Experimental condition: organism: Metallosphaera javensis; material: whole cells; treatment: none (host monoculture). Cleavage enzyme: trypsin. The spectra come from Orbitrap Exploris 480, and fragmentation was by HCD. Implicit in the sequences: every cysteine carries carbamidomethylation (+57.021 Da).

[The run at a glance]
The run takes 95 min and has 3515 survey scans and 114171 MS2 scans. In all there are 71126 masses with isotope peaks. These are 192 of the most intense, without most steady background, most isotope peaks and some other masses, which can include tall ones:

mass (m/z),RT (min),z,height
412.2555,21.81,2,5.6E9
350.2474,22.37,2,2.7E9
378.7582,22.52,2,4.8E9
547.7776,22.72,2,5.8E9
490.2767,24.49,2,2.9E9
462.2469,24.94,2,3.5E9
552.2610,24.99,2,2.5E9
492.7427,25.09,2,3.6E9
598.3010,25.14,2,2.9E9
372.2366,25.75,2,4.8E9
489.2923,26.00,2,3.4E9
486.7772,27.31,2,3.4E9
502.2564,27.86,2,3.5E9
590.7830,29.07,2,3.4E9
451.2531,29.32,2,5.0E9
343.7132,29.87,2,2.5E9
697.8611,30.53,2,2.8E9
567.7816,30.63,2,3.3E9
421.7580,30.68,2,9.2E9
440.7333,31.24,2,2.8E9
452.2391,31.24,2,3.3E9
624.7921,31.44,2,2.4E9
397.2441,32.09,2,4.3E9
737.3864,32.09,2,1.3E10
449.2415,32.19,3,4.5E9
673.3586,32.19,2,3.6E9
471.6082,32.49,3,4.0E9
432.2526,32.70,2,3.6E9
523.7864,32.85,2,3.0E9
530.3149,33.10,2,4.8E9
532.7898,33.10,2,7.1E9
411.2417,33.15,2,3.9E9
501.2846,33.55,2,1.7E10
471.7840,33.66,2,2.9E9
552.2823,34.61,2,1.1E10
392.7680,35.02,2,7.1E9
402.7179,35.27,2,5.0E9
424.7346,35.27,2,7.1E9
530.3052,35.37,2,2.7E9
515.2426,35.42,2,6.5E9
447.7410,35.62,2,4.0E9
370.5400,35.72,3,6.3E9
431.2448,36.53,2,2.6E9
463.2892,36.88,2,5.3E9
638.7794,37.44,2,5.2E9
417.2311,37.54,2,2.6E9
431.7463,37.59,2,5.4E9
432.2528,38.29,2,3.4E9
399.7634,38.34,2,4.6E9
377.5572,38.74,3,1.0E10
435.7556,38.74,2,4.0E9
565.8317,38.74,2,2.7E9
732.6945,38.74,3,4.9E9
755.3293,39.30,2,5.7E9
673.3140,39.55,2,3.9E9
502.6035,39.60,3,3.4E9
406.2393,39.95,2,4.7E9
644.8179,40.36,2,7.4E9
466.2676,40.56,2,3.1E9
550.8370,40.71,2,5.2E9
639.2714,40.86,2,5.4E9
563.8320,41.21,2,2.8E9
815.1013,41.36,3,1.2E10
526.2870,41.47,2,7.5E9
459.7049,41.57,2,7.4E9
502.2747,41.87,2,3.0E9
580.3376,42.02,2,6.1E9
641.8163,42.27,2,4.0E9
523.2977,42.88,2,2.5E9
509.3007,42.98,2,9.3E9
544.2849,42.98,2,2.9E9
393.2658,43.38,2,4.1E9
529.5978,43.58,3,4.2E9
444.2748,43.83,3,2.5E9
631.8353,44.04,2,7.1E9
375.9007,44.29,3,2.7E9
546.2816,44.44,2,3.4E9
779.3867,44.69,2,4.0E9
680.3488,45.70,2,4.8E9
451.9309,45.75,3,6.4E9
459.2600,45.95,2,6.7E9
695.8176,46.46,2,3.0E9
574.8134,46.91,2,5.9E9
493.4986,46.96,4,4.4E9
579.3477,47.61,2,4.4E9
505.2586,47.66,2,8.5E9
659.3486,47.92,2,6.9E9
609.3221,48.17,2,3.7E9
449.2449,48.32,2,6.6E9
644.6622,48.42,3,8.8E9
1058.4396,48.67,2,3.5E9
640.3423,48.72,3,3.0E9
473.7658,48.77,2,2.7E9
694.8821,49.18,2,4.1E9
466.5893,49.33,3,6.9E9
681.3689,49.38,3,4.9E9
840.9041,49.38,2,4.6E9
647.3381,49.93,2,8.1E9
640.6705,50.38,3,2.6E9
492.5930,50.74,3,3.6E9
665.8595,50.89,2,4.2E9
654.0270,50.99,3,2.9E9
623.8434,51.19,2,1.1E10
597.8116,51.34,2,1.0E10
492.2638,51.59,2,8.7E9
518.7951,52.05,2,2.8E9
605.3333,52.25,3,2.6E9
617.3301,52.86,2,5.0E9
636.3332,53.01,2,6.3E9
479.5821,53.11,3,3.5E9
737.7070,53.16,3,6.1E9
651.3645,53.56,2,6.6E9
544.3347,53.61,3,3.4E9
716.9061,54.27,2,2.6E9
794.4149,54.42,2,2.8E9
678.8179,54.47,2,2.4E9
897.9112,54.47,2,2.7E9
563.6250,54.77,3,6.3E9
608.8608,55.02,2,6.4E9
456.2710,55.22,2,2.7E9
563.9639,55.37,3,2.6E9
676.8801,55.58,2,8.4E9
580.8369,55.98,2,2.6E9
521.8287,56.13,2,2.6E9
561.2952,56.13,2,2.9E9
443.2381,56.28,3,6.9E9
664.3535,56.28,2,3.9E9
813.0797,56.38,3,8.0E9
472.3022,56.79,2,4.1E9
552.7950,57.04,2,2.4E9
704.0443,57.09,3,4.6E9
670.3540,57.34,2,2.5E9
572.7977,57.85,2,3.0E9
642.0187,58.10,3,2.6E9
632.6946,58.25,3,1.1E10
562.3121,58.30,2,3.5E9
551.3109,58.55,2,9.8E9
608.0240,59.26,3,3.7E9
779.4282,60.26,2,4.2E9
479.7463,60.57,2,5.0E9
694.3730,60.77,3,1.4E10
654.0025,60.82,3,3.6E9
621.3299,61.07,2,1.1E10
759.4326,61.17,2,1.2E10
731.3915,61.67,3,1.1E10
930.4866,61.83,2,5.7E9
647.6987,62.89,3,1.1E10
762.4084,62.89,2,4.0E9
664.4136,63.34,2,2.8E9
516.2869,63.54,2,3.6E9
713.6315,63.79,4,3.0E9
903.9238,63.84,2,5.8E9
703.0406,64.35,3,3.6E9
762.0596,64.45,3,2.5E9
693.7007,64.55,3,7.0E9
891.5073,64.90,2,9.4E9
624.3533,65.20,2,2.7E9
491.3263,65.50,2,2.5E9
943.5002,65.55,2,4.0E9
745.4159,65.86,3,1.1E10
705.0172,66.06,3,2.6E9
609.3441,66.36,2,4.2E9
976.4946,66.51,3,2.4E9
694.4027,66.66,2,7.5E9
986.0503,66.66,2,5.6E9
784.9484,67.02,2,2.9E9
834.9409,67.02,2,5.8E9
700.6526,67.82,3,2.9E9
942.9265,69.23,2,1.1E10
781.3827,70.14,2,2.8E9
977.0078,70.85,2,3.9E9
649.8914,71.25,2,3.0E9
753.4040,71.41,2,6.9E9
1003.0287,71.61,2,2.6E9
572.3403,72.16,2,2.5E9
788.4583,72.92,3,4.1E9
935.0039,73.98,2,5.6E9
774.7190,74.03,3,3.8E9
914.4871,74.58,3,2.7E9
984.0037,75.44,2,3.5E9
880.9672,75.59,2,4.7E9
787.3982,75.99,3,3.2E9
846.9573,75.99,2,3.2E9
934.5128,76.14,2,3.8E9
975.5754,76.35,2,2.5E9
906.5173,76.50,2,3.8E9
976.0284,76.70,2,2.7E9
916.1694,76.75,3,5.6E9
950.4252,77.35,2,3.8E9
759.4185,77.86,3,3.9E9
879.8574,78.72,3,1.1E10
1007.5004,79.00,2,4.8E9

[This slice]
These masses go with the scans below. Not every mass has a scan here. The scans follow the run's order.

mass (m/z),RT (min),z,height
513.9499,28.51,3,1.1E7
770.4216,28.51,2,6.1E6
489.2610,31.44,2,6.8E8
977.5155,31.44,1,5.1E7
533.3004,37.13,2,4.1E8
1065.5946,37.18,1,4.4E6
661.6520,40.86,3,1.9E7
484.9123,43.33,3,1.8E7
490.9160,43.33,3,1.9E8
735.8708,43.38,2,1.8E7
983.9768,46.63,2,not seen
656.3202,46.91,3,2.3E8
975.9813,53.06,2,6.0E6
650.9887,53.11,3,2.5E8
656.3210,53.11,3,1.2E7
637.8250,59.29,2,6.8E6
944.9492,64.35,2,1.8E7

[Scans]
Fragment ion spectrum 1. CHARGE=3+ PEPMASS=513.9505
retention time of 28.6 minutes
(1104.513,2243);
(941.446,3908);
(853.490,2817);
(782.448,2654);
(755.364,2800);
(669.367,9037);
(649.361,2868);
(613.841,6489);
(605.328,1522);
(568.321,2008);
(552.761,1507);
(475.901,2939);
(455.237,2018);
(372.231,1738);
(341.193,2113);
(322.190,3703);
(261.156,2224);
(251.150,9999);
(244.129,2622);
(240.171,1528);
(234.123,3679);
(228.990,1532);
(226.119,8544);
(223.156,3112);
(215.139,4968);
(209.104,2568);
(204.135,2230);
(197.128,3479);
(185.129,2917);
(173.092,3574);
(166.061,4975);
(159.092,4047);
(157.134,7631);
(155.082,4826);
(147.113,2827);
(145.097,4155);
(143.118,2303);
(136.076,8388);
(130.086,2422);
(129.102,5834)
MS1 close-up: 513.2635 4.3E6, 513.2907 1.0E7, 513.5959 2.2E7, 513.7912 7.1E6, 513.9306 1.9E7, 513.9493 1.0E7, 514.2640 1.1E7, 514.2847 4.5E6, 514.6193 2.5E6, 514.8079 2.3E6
Fragment matches: y1 +K 147.113 | y2 +N 261.156 | y10^2 613.841 | y11^2 +A 649.361 | y1-H2O 129.102 | y1-NH3 130.086 | y2-NH3 244.129 | y10-NH3^2 605.328 | a2 215.139
What it could be: {"ELAPK[Methyl]VQEEIQNK": 0.25, "ELAPKVQE[Methyl]EIQNK": 0.05, "ELAPKVQEE[Methyl]IQNK": 0.05}
Localization is not certain.

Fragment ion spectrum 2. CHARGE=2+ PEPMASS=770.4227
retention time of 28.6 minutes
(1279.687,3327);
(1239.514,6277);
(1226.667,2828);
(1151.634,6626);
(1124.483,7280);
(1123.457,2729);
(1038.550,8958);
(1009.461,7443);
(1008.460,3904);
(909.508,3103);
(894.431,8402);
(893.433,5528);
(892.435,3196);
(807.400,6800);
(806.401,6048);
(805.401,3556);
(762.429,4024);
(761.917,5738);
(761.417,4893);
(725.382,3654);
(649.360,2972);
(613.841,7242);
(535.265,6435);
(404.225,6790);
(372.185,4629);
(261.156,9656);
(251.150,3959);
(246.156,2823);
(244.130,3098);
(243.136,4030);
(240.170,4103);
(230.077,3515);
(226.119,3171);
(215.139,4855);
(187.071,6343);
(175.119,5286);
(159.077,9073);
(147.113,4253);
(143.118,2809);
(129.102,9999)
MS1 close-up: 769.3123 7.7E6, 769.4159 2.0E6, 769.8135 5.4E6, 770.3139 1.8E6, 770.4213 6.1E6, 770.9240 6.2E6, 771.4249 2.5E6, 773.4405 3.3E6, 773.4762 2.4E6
Fragment matches: y1 +K 147.113 | y2 +N 261.156 | y10 1226.667 | y10^2 613.841 | y11^2 +A 649.360 | b2 +EL 243.136 | b8 909.508 | b9 +E 1038.550 | b10 +I 1151.634 | b11 +Q 1279.687 | y1-H2O 129.102 | y2-NH3 244.130 | y3-NH3 372.185 | a2 215.139 | precursor-H2O^2 761.417 | precursor-NH3^2 761.917 | int PK[Methyl]VQEE 725.382
What it could be: {"ELAPK[Methyl]VQEEIQNK": 0.65, "ELAPKVQE[Methyl]EIQNK": 0.20}
Localization is not certain.

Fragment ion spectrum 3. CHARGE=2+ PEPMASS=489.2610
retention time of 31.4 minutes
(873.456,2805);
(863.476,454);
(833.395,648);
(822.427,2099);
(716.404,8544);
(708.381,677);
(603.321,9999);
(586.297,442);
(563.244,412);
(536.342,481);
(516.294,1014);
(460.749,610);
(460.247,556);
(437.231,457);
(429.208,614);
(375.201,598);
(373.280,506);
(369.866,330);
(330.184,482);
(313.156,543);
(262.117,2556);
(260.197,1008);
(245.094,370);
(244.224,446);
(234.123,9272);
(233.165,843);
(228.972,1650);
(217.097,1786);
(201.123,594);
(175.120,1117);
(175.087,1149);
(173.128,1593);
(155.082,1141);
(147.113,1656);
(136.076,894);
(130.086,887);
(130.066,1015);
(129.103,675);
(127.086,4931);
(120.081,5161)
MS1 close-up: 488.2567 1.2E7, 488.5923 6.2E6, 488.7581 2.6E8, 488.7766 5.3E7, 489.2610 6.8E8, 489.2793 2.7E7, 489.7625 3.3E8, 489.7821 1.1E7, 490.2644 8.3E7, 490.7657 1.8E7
Fragment matches: y1 +R 175.120 | y4 +NNI 516.294 | y5 +S 603.321 | y6 +I 716.404 | y7 +F 863.476 | b2 +NF 262.117 | b3 +I 375.201 | y5-NH3 586.297 | b2-NH3 245.094 | a2 234.123 | int IS-CO 173.128 | int IS 201.123 | int ISNN 429.208 | imm. F 120.081
What it could be: {"NFISNNIR": 0.99}

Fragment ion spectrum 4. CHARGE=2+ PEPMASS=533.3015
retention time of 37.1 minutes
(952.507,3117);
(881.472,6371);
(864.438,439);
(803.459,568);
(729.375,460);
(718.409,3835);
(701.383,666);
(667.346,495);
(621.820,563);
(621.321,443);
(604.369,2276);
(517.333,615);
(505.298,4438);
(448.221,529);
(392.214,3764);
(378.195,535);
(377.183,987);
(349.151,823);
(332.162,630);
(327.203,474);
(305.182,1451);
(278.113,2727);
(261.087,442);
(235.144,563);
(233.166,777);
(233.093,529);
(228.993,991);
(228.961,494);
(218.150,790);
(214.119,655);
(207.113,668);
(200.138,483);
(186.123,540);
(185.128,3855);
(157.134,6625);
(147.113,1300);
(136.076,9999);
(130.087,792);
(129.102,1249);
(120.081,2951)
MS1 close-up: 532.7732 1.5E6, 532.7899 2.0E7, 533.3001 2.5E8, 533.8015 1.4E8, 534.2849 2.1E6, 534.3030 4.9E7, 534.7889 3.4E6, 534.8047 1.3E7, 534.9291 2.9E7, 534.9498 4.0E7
Fragment matches: y1 +K 147.113 | y2 +A 218.150 | y3 +S 305.182 | y4 +S 392.214 | y5 +L 505.298 | y6 +V 604.369 | y7 +N 718.409 | y8 +Y 881.472 | y9 +A 952.507 | b2 +LA 185.128 | y1-H2O 129.102 | y1-NH3 130.087 | y2-H2O 200.138 | y7-NH3 701.383 | y8-NH3 864.438 | a2 157.134 | int NV-CO 186.123 | int NV 214.119 | int YN 278.113 | int NVL 327.203 | int AYN 349.151 | int YNV 377.183 | int AYNV 448.221 | imm. Y 136.076
What it could be: {"LAYNVLSSAK": 0.99}

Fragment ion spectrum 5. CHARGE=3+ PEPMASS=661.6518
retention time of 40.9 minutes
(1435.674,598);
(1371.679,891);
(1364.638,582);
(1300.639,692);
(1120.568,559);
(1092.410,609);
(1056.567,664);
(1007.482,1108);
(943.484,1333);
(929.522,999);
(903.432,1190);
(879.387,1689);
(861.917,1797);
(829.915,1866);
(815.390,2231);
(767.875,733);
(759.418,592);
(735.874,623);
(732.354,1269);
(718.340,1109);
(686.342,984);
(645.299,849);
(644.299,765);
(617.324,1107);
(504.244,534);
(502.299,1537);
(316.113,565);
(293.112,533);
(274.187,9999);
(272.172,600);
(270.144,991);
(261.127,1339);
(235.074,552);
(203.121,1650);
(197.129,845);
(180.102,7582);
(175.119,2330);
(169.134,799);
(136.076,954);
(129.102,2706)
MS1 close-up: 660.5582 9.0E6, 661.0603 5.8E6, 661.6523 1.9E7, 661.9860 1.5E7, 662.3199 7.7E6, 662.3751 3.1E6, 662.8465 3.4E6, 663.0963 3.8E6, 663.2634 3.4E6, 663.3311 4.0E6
Fragment matches: y1 +R 175.119 | y2 +V 274.187 | y4 +VE 502.299 | y5 +D 617.324 | y6 +D 732.354 | y7 +M[Oxidation] 879.387 | y8 +K 1007.482 | y8^2 504.244 | y9 +L 1120.568 | y11 +DE 1364.638 | y12 +A 1435.674 | y12^2 718.340 | y13^2 +V 767.875 | y15^2 +ST 861.917 | b2 +IM[Oxidation] 261.127 | y7-CH4SO 815.390 | y8-CH4SO 943.484 | y9-CH4SO 1056.567 | y11-CH4SO 1300.639 | y12-CH4SO 1371.679 | y12-CH4SO^2 686.342 | y13-CH4SO^2 735.874 | y15-CH4SO^2 829.915 | b2-CH4SO 197.129 | int M[Oxidation]S 235.074 | int ADE 316.113
What it could be: {"IM[Oxidation]STVADELKM[Oxidation]DDVEVR": 0.99}

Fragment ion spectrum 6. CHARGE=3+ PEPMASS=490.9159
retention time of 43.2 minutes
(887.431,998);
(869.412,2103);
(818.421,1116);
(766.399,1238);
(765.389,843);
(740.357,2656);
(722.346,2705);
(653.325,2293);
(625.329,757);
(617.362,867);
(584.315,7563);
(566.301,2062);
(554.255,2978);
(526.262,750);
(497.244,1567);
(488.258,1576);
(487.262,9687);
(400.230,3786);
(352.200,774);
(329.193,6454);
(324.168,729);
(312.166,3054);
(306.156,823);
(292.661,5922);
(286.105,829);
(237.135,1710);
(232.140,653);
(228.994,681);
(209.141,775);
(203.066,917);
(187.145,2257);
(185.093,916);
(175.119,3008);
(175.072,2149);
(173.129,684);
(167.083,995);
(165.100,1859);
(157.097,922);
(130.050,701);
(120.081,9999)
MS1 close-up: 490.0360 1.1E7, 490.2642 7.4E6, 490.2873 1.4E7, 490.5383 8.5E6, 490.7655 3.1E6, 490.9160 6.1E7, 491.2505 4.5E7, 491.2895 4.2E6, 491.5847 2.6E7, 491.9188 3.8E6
Fragment matches: y1 +R 175.119 | y2 +G 232.140 | y3 +P 329.193 | y3^2 165.100 | y4 +A 400.230 | y5 +S 487.262 | y6 +P 584.315 | y6^2 292.661 | y8 +SF 818.421 | b2 +DS 203.066 | b5 +TIH 554.255 | b6 +V 653.325 | b7 +S 740.357 | b8 +F 887.431 | y3-NH3 312.166 | y6-H2O 566.301 | b3-H2O 286.105 | b7-H2O 722.346 | b8-H2O 869.412 | a2 175.072 | a5 526.262 | a6 625.329 | int PS-CO 157.097 | int PS-H2O 167.083 | int PS 185.093 | int HV-CO 209.141 | int HV 237.135 | int HVS-H2O 306.156 | int HVS 324.168 | int TIH 352.200 | imm. F 120.081
What it could be: {"DSTIHVSFPSAPGR": 0.99}

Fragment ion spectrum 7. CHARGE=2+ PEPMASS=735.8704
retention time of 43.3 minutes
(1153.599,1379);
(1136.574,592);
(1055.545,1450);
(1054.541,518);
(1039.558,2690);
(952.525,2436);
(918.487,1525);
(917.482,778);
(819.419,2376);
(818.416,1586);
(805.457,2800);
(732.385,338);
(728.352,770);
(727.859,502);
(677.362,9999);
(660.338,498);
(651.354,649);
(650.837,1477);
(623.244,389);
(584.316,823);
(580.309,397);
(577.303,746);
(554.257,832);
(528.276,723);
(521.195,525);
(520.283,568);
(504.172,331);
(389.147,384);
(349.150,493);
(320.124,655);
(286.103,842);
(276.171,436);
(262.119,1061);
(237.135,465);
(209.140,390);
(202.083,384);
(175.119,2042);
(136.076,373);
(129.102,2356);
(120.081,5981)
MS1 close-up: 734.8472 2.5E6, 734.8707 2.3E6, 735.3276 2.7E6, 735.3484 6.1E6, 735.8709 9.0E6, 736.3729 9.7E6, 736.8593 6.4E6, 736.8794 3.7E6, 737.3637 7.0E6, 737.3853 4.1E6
Same neutral mass as scan 6, in a different charge state and at about the same time. Recurring here: that scan's b5, y1, y6 and y8.
Fragment matches: y1 +R 175.119 | y6 584.316 | y8 +SF 818.416 | y9 +V 917.482 | y10 +H 1054.541 | b5 554.257 | b3-H2O 286.103 | imm. F 120.081
What it could be: {"DSTIHVSFPSAPGR": 0.90}

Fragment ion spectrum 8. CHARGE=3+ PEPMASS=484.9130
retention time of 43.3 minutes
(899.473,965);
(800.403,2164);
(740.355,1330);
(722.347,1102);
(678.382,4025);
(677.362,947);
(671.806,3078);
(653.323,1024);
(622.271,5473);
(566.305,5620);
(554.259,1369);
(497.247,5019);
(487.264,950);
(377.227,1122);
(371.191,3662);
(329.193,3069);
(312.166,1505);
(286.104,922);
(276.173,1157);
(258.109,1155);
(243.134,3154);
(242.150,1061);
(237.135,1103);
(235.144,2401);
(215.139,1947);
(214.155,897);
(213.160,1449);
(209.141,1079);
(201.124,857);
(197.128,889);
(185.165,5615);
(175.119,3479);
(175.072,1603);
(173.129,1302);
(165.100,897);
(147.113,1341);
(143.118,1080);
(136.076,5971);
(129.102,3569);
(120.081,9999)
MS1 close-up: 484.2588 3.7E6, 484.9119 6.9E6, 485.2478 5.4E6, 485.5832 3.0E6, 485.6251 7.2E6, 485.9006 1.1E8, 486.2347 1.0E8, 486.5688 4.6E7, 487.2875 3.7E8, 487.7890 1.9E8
Fragment matches: y1 +R 175.119 | y3 +PG 329.193 | y3^2 165.100 | y6 +PS[Dehydrated]A 566.305 | y8 +SF 800.403 | y9 +V 899.473 | b5 554.259 | b6 +V 653.323 | b7 +S 740.355 | y3-NH3 312.166 | b3-H2O 286.104 | b7-H2O 722.347 | a2 175.072 | imm. F 120.081
What it could be: {"DSTIHVSFPS[Dehydrated]APGR": 0.30}

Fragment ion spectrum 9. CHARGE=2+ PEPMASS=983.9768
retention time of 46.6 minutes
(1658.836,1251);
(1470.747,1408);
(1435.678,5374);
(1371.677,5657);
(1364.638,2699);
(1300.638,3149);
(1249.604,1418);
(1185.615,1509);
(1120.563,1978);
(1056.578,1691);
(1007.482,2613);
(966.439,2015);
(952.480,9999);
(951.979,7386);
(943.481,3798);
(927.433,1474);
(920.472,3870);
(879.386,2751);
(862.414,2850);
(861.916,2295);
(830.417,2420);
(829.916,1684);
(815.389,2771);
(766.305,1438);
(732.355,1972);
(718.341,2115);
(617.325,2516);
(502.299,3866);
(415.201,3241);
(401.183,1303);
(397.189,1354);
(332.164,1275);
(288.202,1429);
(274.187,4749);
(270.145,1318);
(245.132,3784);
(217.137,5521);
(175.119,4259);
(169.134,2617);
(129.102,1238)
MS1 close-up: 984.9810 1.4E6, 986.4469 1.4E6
Compared with scan 5, this peptide measures about 15.99 Da lighter. The peaks in common include scan 5's y5, y6, y7, y8, y9, y11, y12 and y15^2. Shifted by that mass: scan 5's b2 to 245.132.
Fragment matches: y1 +R 175.119 | y2 +V 274.187 | y4 +VE 502.299 | y5 +D 617.325 | y6 +D 732.355 | y7 +M[Oxidation] 879.386 | y8 +K 1007.482 | y9 +L 1120.563 | y10 +E 1249.604 | y11 +D 1364.638 | y12 +A 1435.678 | y15^2 +STV 861.916 | y16^2 +M 927.433 | b2 +IM 245.132 | b3 +S 332.164 | b7 718.341 | y7-CH4SO 815.389 | y8-CH4SO 943.481 | y10-CH4SO 1185.615 | y11-CH4SO 1300.638 | y12-CH4SO 1371.677 | y13-CH4SO 1470.747 | y15-CH4SO^2 829.916 | b4-H2O 415.201 | a2 217.137 | precursor-CH4SO^2 951.979 | y15-CH4SO^2 isotope 830.417 | y15^2 isotope 862.414 | precursor-CH4SO^2 isotope 952.480
What it could be: {"IMSTVADELKM[Oxidation]DDVEVR": 0.99}

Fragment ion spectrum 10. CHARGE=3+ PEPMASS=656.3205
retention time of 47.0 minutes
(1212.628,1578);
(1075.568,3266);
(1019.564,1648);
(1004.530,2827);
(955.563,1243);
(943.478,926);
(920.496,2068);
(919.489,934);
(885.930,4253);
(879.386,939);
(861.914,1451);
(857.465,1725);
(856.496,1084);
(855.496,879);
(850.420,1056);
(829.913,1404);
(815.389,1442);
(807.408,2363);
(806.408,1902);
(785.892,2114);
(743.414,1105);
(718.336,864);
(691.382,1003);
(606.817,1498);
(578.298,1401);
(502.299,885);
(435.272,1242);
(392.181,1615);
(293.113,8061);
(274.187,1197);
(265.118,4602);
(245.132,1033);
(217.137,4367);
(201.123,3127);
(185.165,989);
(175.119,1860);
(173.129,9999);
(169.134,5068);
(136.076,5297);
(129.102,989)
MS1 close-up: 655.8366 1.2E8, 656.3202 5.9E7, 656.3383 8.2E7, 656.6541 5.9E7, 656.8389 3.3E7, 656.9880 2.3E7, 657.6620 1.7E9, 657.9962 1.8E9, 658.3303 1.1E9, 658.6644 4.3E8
The same neutral mass as scan 9, in a different charge state and at about the same time. The peaks in common include that scan's b2, b7, y1, y2, y4, y7 and y15^2.
Fragment matches: y1 +R 175.119 | y2 +V 274.187 | y4 +VE 502.299 | y7 +M[Oxidation]DD 879.386 | y15^2 861.914 | b2 +IM 245.132 | b7 718.336 | y7-CH4SO 815.389 | y8-CH4SO 943.478 | y15-CH4SO^2 829.913 | a2 217.137
What it could be: {"IMSTVADELKM[Oxidation]DDVEVR": 0.90}
Apparently also in the isolation window: YEVIDIGM[Oxidation]VQK (2+), giving b2 293.113 | b3 392.181 | y5 578.298 | y6 691.382 | y7 806.408 | y8 919.489

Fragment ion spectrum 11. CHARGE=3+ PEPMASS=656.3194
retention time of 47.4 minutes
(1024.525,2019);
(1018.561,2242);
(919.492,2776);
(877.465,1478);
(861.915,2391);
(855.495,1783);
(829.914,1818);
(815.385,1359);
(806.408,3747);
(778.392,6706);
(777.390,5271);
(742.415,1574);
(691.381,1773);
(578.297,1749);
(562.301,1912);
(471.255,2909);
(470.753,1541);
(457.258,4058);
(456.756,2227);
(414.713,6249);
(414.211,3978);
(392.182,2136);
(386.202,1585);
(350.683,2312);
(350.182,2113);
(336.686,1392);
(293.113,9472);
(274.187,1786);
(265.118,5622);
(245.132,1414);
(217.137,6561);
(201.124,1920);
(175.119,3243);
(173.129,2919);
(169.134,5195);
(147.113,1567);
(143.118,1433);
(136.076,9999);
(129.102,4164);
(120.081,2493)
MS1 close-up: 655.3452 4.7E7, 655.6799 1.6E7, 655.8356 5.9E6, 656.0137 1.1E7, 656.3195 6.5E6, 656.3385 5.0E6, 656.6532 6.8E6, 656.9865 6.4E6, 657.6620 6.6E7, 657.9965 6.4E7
The same neutral mass as scan 9, in a different charge state. Shared peaks include that scan's b2, y1, y2 and y15^2.
Fragment matches: y1 +R 175.119 | y2 +V 274.187 | y15^2 861.915 | b2 +IM 245.132 | y3-NH3 386.202 | y7-CH4SO 815.385 | y15-CH4SO^2 829.914 | a2 217.137
What it could be: {"IMSTVADELKM[Oxidation]DDVEVR": 0.60}
Apparently also in the isolation window: YEVIDIGM[Oxidation]VQK (2+), giving y1 147.113 | b2 293.113 | b3 392.182 | y5 578.297 | y6 691.381 | y7 806.408 | y8 919.492 | y9 1018.561

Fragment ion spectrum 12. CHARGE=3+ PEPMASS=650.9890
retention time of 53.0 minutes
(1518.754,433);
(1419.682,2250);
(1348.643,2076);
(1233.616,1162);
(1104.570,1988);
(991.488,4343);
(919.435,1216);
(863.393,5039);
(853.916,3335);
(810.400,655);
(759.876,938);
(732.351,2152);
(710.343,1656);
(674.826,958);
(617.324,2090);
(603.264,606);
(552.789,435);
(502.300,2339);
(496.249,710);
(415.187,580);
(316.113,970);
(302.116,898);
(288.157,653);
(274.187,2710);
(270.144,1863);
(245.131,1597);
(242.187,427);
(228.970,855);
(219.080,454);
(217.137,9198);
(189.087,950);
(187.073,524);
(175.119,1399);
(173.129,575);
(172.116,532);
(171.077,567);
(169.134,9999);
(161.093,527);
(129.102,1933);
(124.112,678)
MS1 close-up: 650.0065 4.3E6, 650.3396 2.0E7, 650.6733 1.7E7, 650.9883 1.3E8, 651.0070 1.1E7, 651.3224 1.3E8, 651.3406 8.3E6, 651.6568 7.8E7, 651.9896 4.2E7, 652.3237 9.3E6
Compared with scan 9, this peptide measures about 15.99 Da lighter. The peaks in common include that scan's b2, y1, y2, y4, y5 and y6. Moved by the same mass: scan 9's y7 to 863.393, y8 to 991.488, y9 to 1104.570, y10 to 1233.616, y11 to 1348.643.
Fragment matches: y1 +R 175.119 | y2 +V 274.187 | y4 +VE 502.300 | y5 +D 617.324 | y6 +D 732.351 | y7 +M 863.393 | y8 +K 991.488 | y8^2 496.249 | y9 +L 1104.570 | y9^2 552.789 | y10 +E 1233.616 | y11 +D 1348.643 | y11^2 674.826 | y12 +A 1419.682 | y12^2 710.343 | y13 +V 1518.754 | y13^2 759.876 | y14^2 +T 810.400 | y15^2 +S 853.916 | y16^2 +M 919.435 | b2 +IM 245.131 | a2 217.137 | int ST-CO 161.093 | int ST-H2O 171.077 | int AD 187.073 | int ST 189.087 | int MS 219.080 | int LK 242.187 | int STV-H2O 270.144 | int STV 288.157 | int ADE 316.113
What it could be: {"IMSTVADELKMDDVEVR": 0.99}

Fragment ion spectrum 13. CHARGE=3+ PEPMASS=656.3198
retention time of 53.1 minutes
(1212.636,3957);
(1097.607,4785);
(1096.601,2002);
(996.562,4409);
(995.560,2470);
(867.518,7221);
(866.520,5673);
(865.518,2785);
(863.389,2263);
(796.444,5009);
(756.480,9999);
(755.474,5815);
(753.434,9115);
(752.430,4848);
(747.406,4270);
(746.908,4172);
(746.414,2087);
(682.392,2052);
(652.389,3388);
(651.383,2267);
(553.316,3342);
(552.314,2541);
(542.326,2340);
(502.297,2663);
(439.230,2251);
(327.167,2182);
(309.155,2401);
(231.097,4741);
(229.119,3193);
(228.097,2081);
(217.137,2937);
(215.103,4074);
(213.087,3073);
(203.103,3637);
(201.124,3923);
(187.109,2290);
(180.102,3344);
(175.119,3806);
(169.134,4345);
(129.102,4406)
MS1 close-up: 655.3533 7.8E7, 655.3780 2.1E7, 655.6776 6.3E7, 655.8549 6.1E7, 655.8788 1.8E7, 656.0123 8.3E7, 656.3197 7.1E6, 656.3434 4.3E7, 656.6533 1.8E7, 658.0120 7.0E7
Fragment matches: y1 +R 175.119 | y4 +VEV 502.297 | b8 863.389
What it could be: {"IM[Oxidation]STVADELKMDDVEVR": 0.45, "IMSTVADELKM[Oxidation]DDVEVR": 0.15}
Localization is not certain.
Apparently also in the isolation window: VDTELTVLTYR (2+), giving b2 215.103 | y3 439.230 | y4 552.314 | y5 651.383 | y6 752.430 | y7 865.518

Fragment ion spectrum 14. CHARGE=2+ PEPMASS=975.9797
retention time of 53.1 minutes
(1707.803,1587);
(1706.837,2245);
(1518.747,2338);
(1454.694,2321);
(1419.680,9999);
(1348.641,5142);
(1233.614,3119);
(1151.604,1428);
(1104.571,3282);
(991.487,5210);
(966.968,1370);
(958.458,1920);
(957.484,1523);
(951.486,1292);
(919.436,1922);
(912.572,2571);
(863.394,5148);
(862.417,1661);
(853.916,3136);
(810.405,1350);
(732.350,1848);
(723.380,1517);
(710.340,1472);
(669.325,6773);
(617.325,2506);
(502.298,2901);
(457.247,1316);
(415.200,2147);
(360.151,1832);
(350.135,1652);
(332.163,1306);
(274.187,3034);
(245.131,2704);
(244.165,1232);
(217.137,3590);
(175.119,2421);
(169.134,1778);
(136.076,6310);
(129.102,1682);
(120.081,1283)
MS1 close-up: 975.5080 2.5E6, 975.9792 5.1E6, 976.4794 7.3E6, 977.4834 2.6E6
Same neutral mass as scan 12, at another charge and at about the same time. The peaks in common include that scan's y10, y11, y12, y12^2, y13, y14^2, y15^2 and y16^2.
Fragment matches: y1 +R 175.119 | y2 +V 274.187 | y4 +VE 502.298 | y5 +D 617.325 | y6 +D 732.350 | y7 +M 863.394 | y8 +K 991.487 | y9 +L 1104.571 | y10 +E 1233.614 | y11 +D 1348.641 | y12 +A 1419.680 | y12^2 710.340 | y13 +V 1518.747 | y14^2 +T 810.405 | y15 +S 1706.837 | y15^2 853.916 | y16^2 +M 919.436 | b2 +IM 245.131 | b3 +S 332.163 | b4-H2O 415.200 | a2 217.137 | precursor-H2O^2 966.968
What it could be: {"IMSTVADELKMDDVEVR": 0.99}

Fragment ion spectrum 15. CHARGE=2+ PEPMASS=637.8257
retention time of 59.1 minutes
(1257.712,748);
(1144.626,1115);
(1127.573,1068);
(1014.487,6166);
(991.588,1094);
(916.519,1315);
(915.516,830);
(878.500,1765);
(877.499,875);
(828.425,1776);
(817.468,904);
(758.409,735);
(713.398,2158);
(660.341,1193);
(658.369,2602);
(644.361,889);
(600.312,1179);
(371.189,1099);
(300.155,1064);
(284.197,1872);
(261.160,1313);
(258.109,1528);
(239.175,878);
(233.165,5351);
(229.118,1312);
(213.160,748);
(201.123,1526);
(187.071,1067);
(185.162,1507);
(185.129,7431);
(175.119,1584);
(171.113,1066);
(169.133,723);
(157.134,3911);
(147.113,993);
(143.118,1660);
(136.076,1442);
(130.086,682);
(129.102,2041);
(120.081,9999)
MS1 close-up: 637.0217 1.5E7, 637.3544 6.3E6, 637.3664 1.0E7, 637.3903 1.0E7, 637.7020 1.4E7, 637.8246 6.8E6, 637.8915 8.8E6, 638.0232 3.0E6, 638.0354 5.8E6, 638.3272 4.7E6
Fragment matches: y1 +R 175.119 | y4 +YYV 600.312 | y5 +L 713.398 | y6 +D 828.425 | y8 +GE 1014.487 | y9 +L 1127.573 | b2 +FL 261.160 | a2 233.165 | int LG-CO 143.118 | int LG 171.113 | int GE 187.071 | int DL-CO 201.123 | int DL 229.118 | int LGE 300.155 | imm. F 120.081 | imm. Y 136.076
What it could be: {"FLGEDLYYVR": 0.99}

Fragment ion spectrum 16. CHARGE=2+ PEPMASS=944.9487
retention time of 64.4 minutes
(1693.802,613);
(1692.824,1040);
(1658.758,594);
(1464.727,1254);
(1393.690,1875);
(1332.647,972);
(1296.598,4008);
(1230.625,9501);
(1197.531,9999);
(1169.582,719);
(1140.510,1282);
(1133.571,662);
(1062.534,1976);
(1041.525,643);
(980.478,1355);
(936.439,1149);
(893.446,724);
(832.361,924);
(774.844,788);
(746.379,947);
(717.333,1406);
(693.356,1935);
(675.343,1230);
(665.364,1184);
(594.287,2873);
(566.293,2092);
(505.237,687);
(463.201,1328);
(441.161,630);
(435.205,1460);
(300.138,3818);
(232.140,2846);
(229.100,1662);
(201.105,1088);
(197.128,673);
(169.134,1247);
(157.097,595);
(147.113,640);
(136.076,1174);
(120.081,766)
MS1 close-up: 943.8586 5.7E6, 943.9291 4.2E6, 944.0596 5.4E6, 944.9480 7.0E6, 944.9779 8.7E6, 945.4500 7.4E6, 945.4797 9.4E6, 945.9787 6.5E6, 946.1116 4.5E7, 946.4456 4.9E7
Fragment matches: y1 +K 147.113 | y9 1041.525 | y10 +Q 1169.582 | y11 +Y 1332.647 | a2 157.097 | precursor-NH3^2 936.439 | imm. F 120.081 | imm. Y 136.076
What it could be: {"SPDGSLYQVDYAFEAVK": 0.75}

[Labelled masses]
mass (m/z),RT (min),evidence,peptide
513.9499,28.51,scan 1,ELAPK[Methyl]VQEEIQNK (only a guess)
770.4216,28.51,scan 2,ELAPK[Methyl]VQEEIQNK (site uncertain)
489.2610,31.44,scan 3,NFISNNIR
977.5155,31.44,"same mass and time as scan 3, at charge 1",NFISNNIR
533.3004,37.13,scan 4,LAYNVLSSAK
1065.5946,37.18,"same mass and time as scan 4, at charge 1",LAYNVLSSAK
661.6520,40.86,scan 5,IM[Oxidation]STVADELKM[Oxidation]DDVEVR
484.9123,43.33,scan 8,DSTIHVSFPS[Dehydrated]APGR (only a guess)
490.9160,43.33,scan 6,DSTIHVSFPSAPGR
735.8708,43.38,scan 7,DSTIHVSFPSAPGR
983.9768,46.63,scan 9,IMSTVADELKM[Oxidation]DDVEVR
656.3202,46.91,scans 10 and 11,IMSTVADELKM[Oxidation]DDVEVR
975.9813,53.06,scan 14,IMSTVADELKMDDVEVR
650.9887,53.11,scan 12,IMSTVADELKMDDVEVR
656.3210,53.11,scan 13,IM[Oxidation]STVADELKMDDVEVR (only a guess)
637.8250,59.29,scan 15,FLGEDLYYVR
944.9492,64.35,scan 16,SPDGSLYQVDYAFEAVK (uncertain)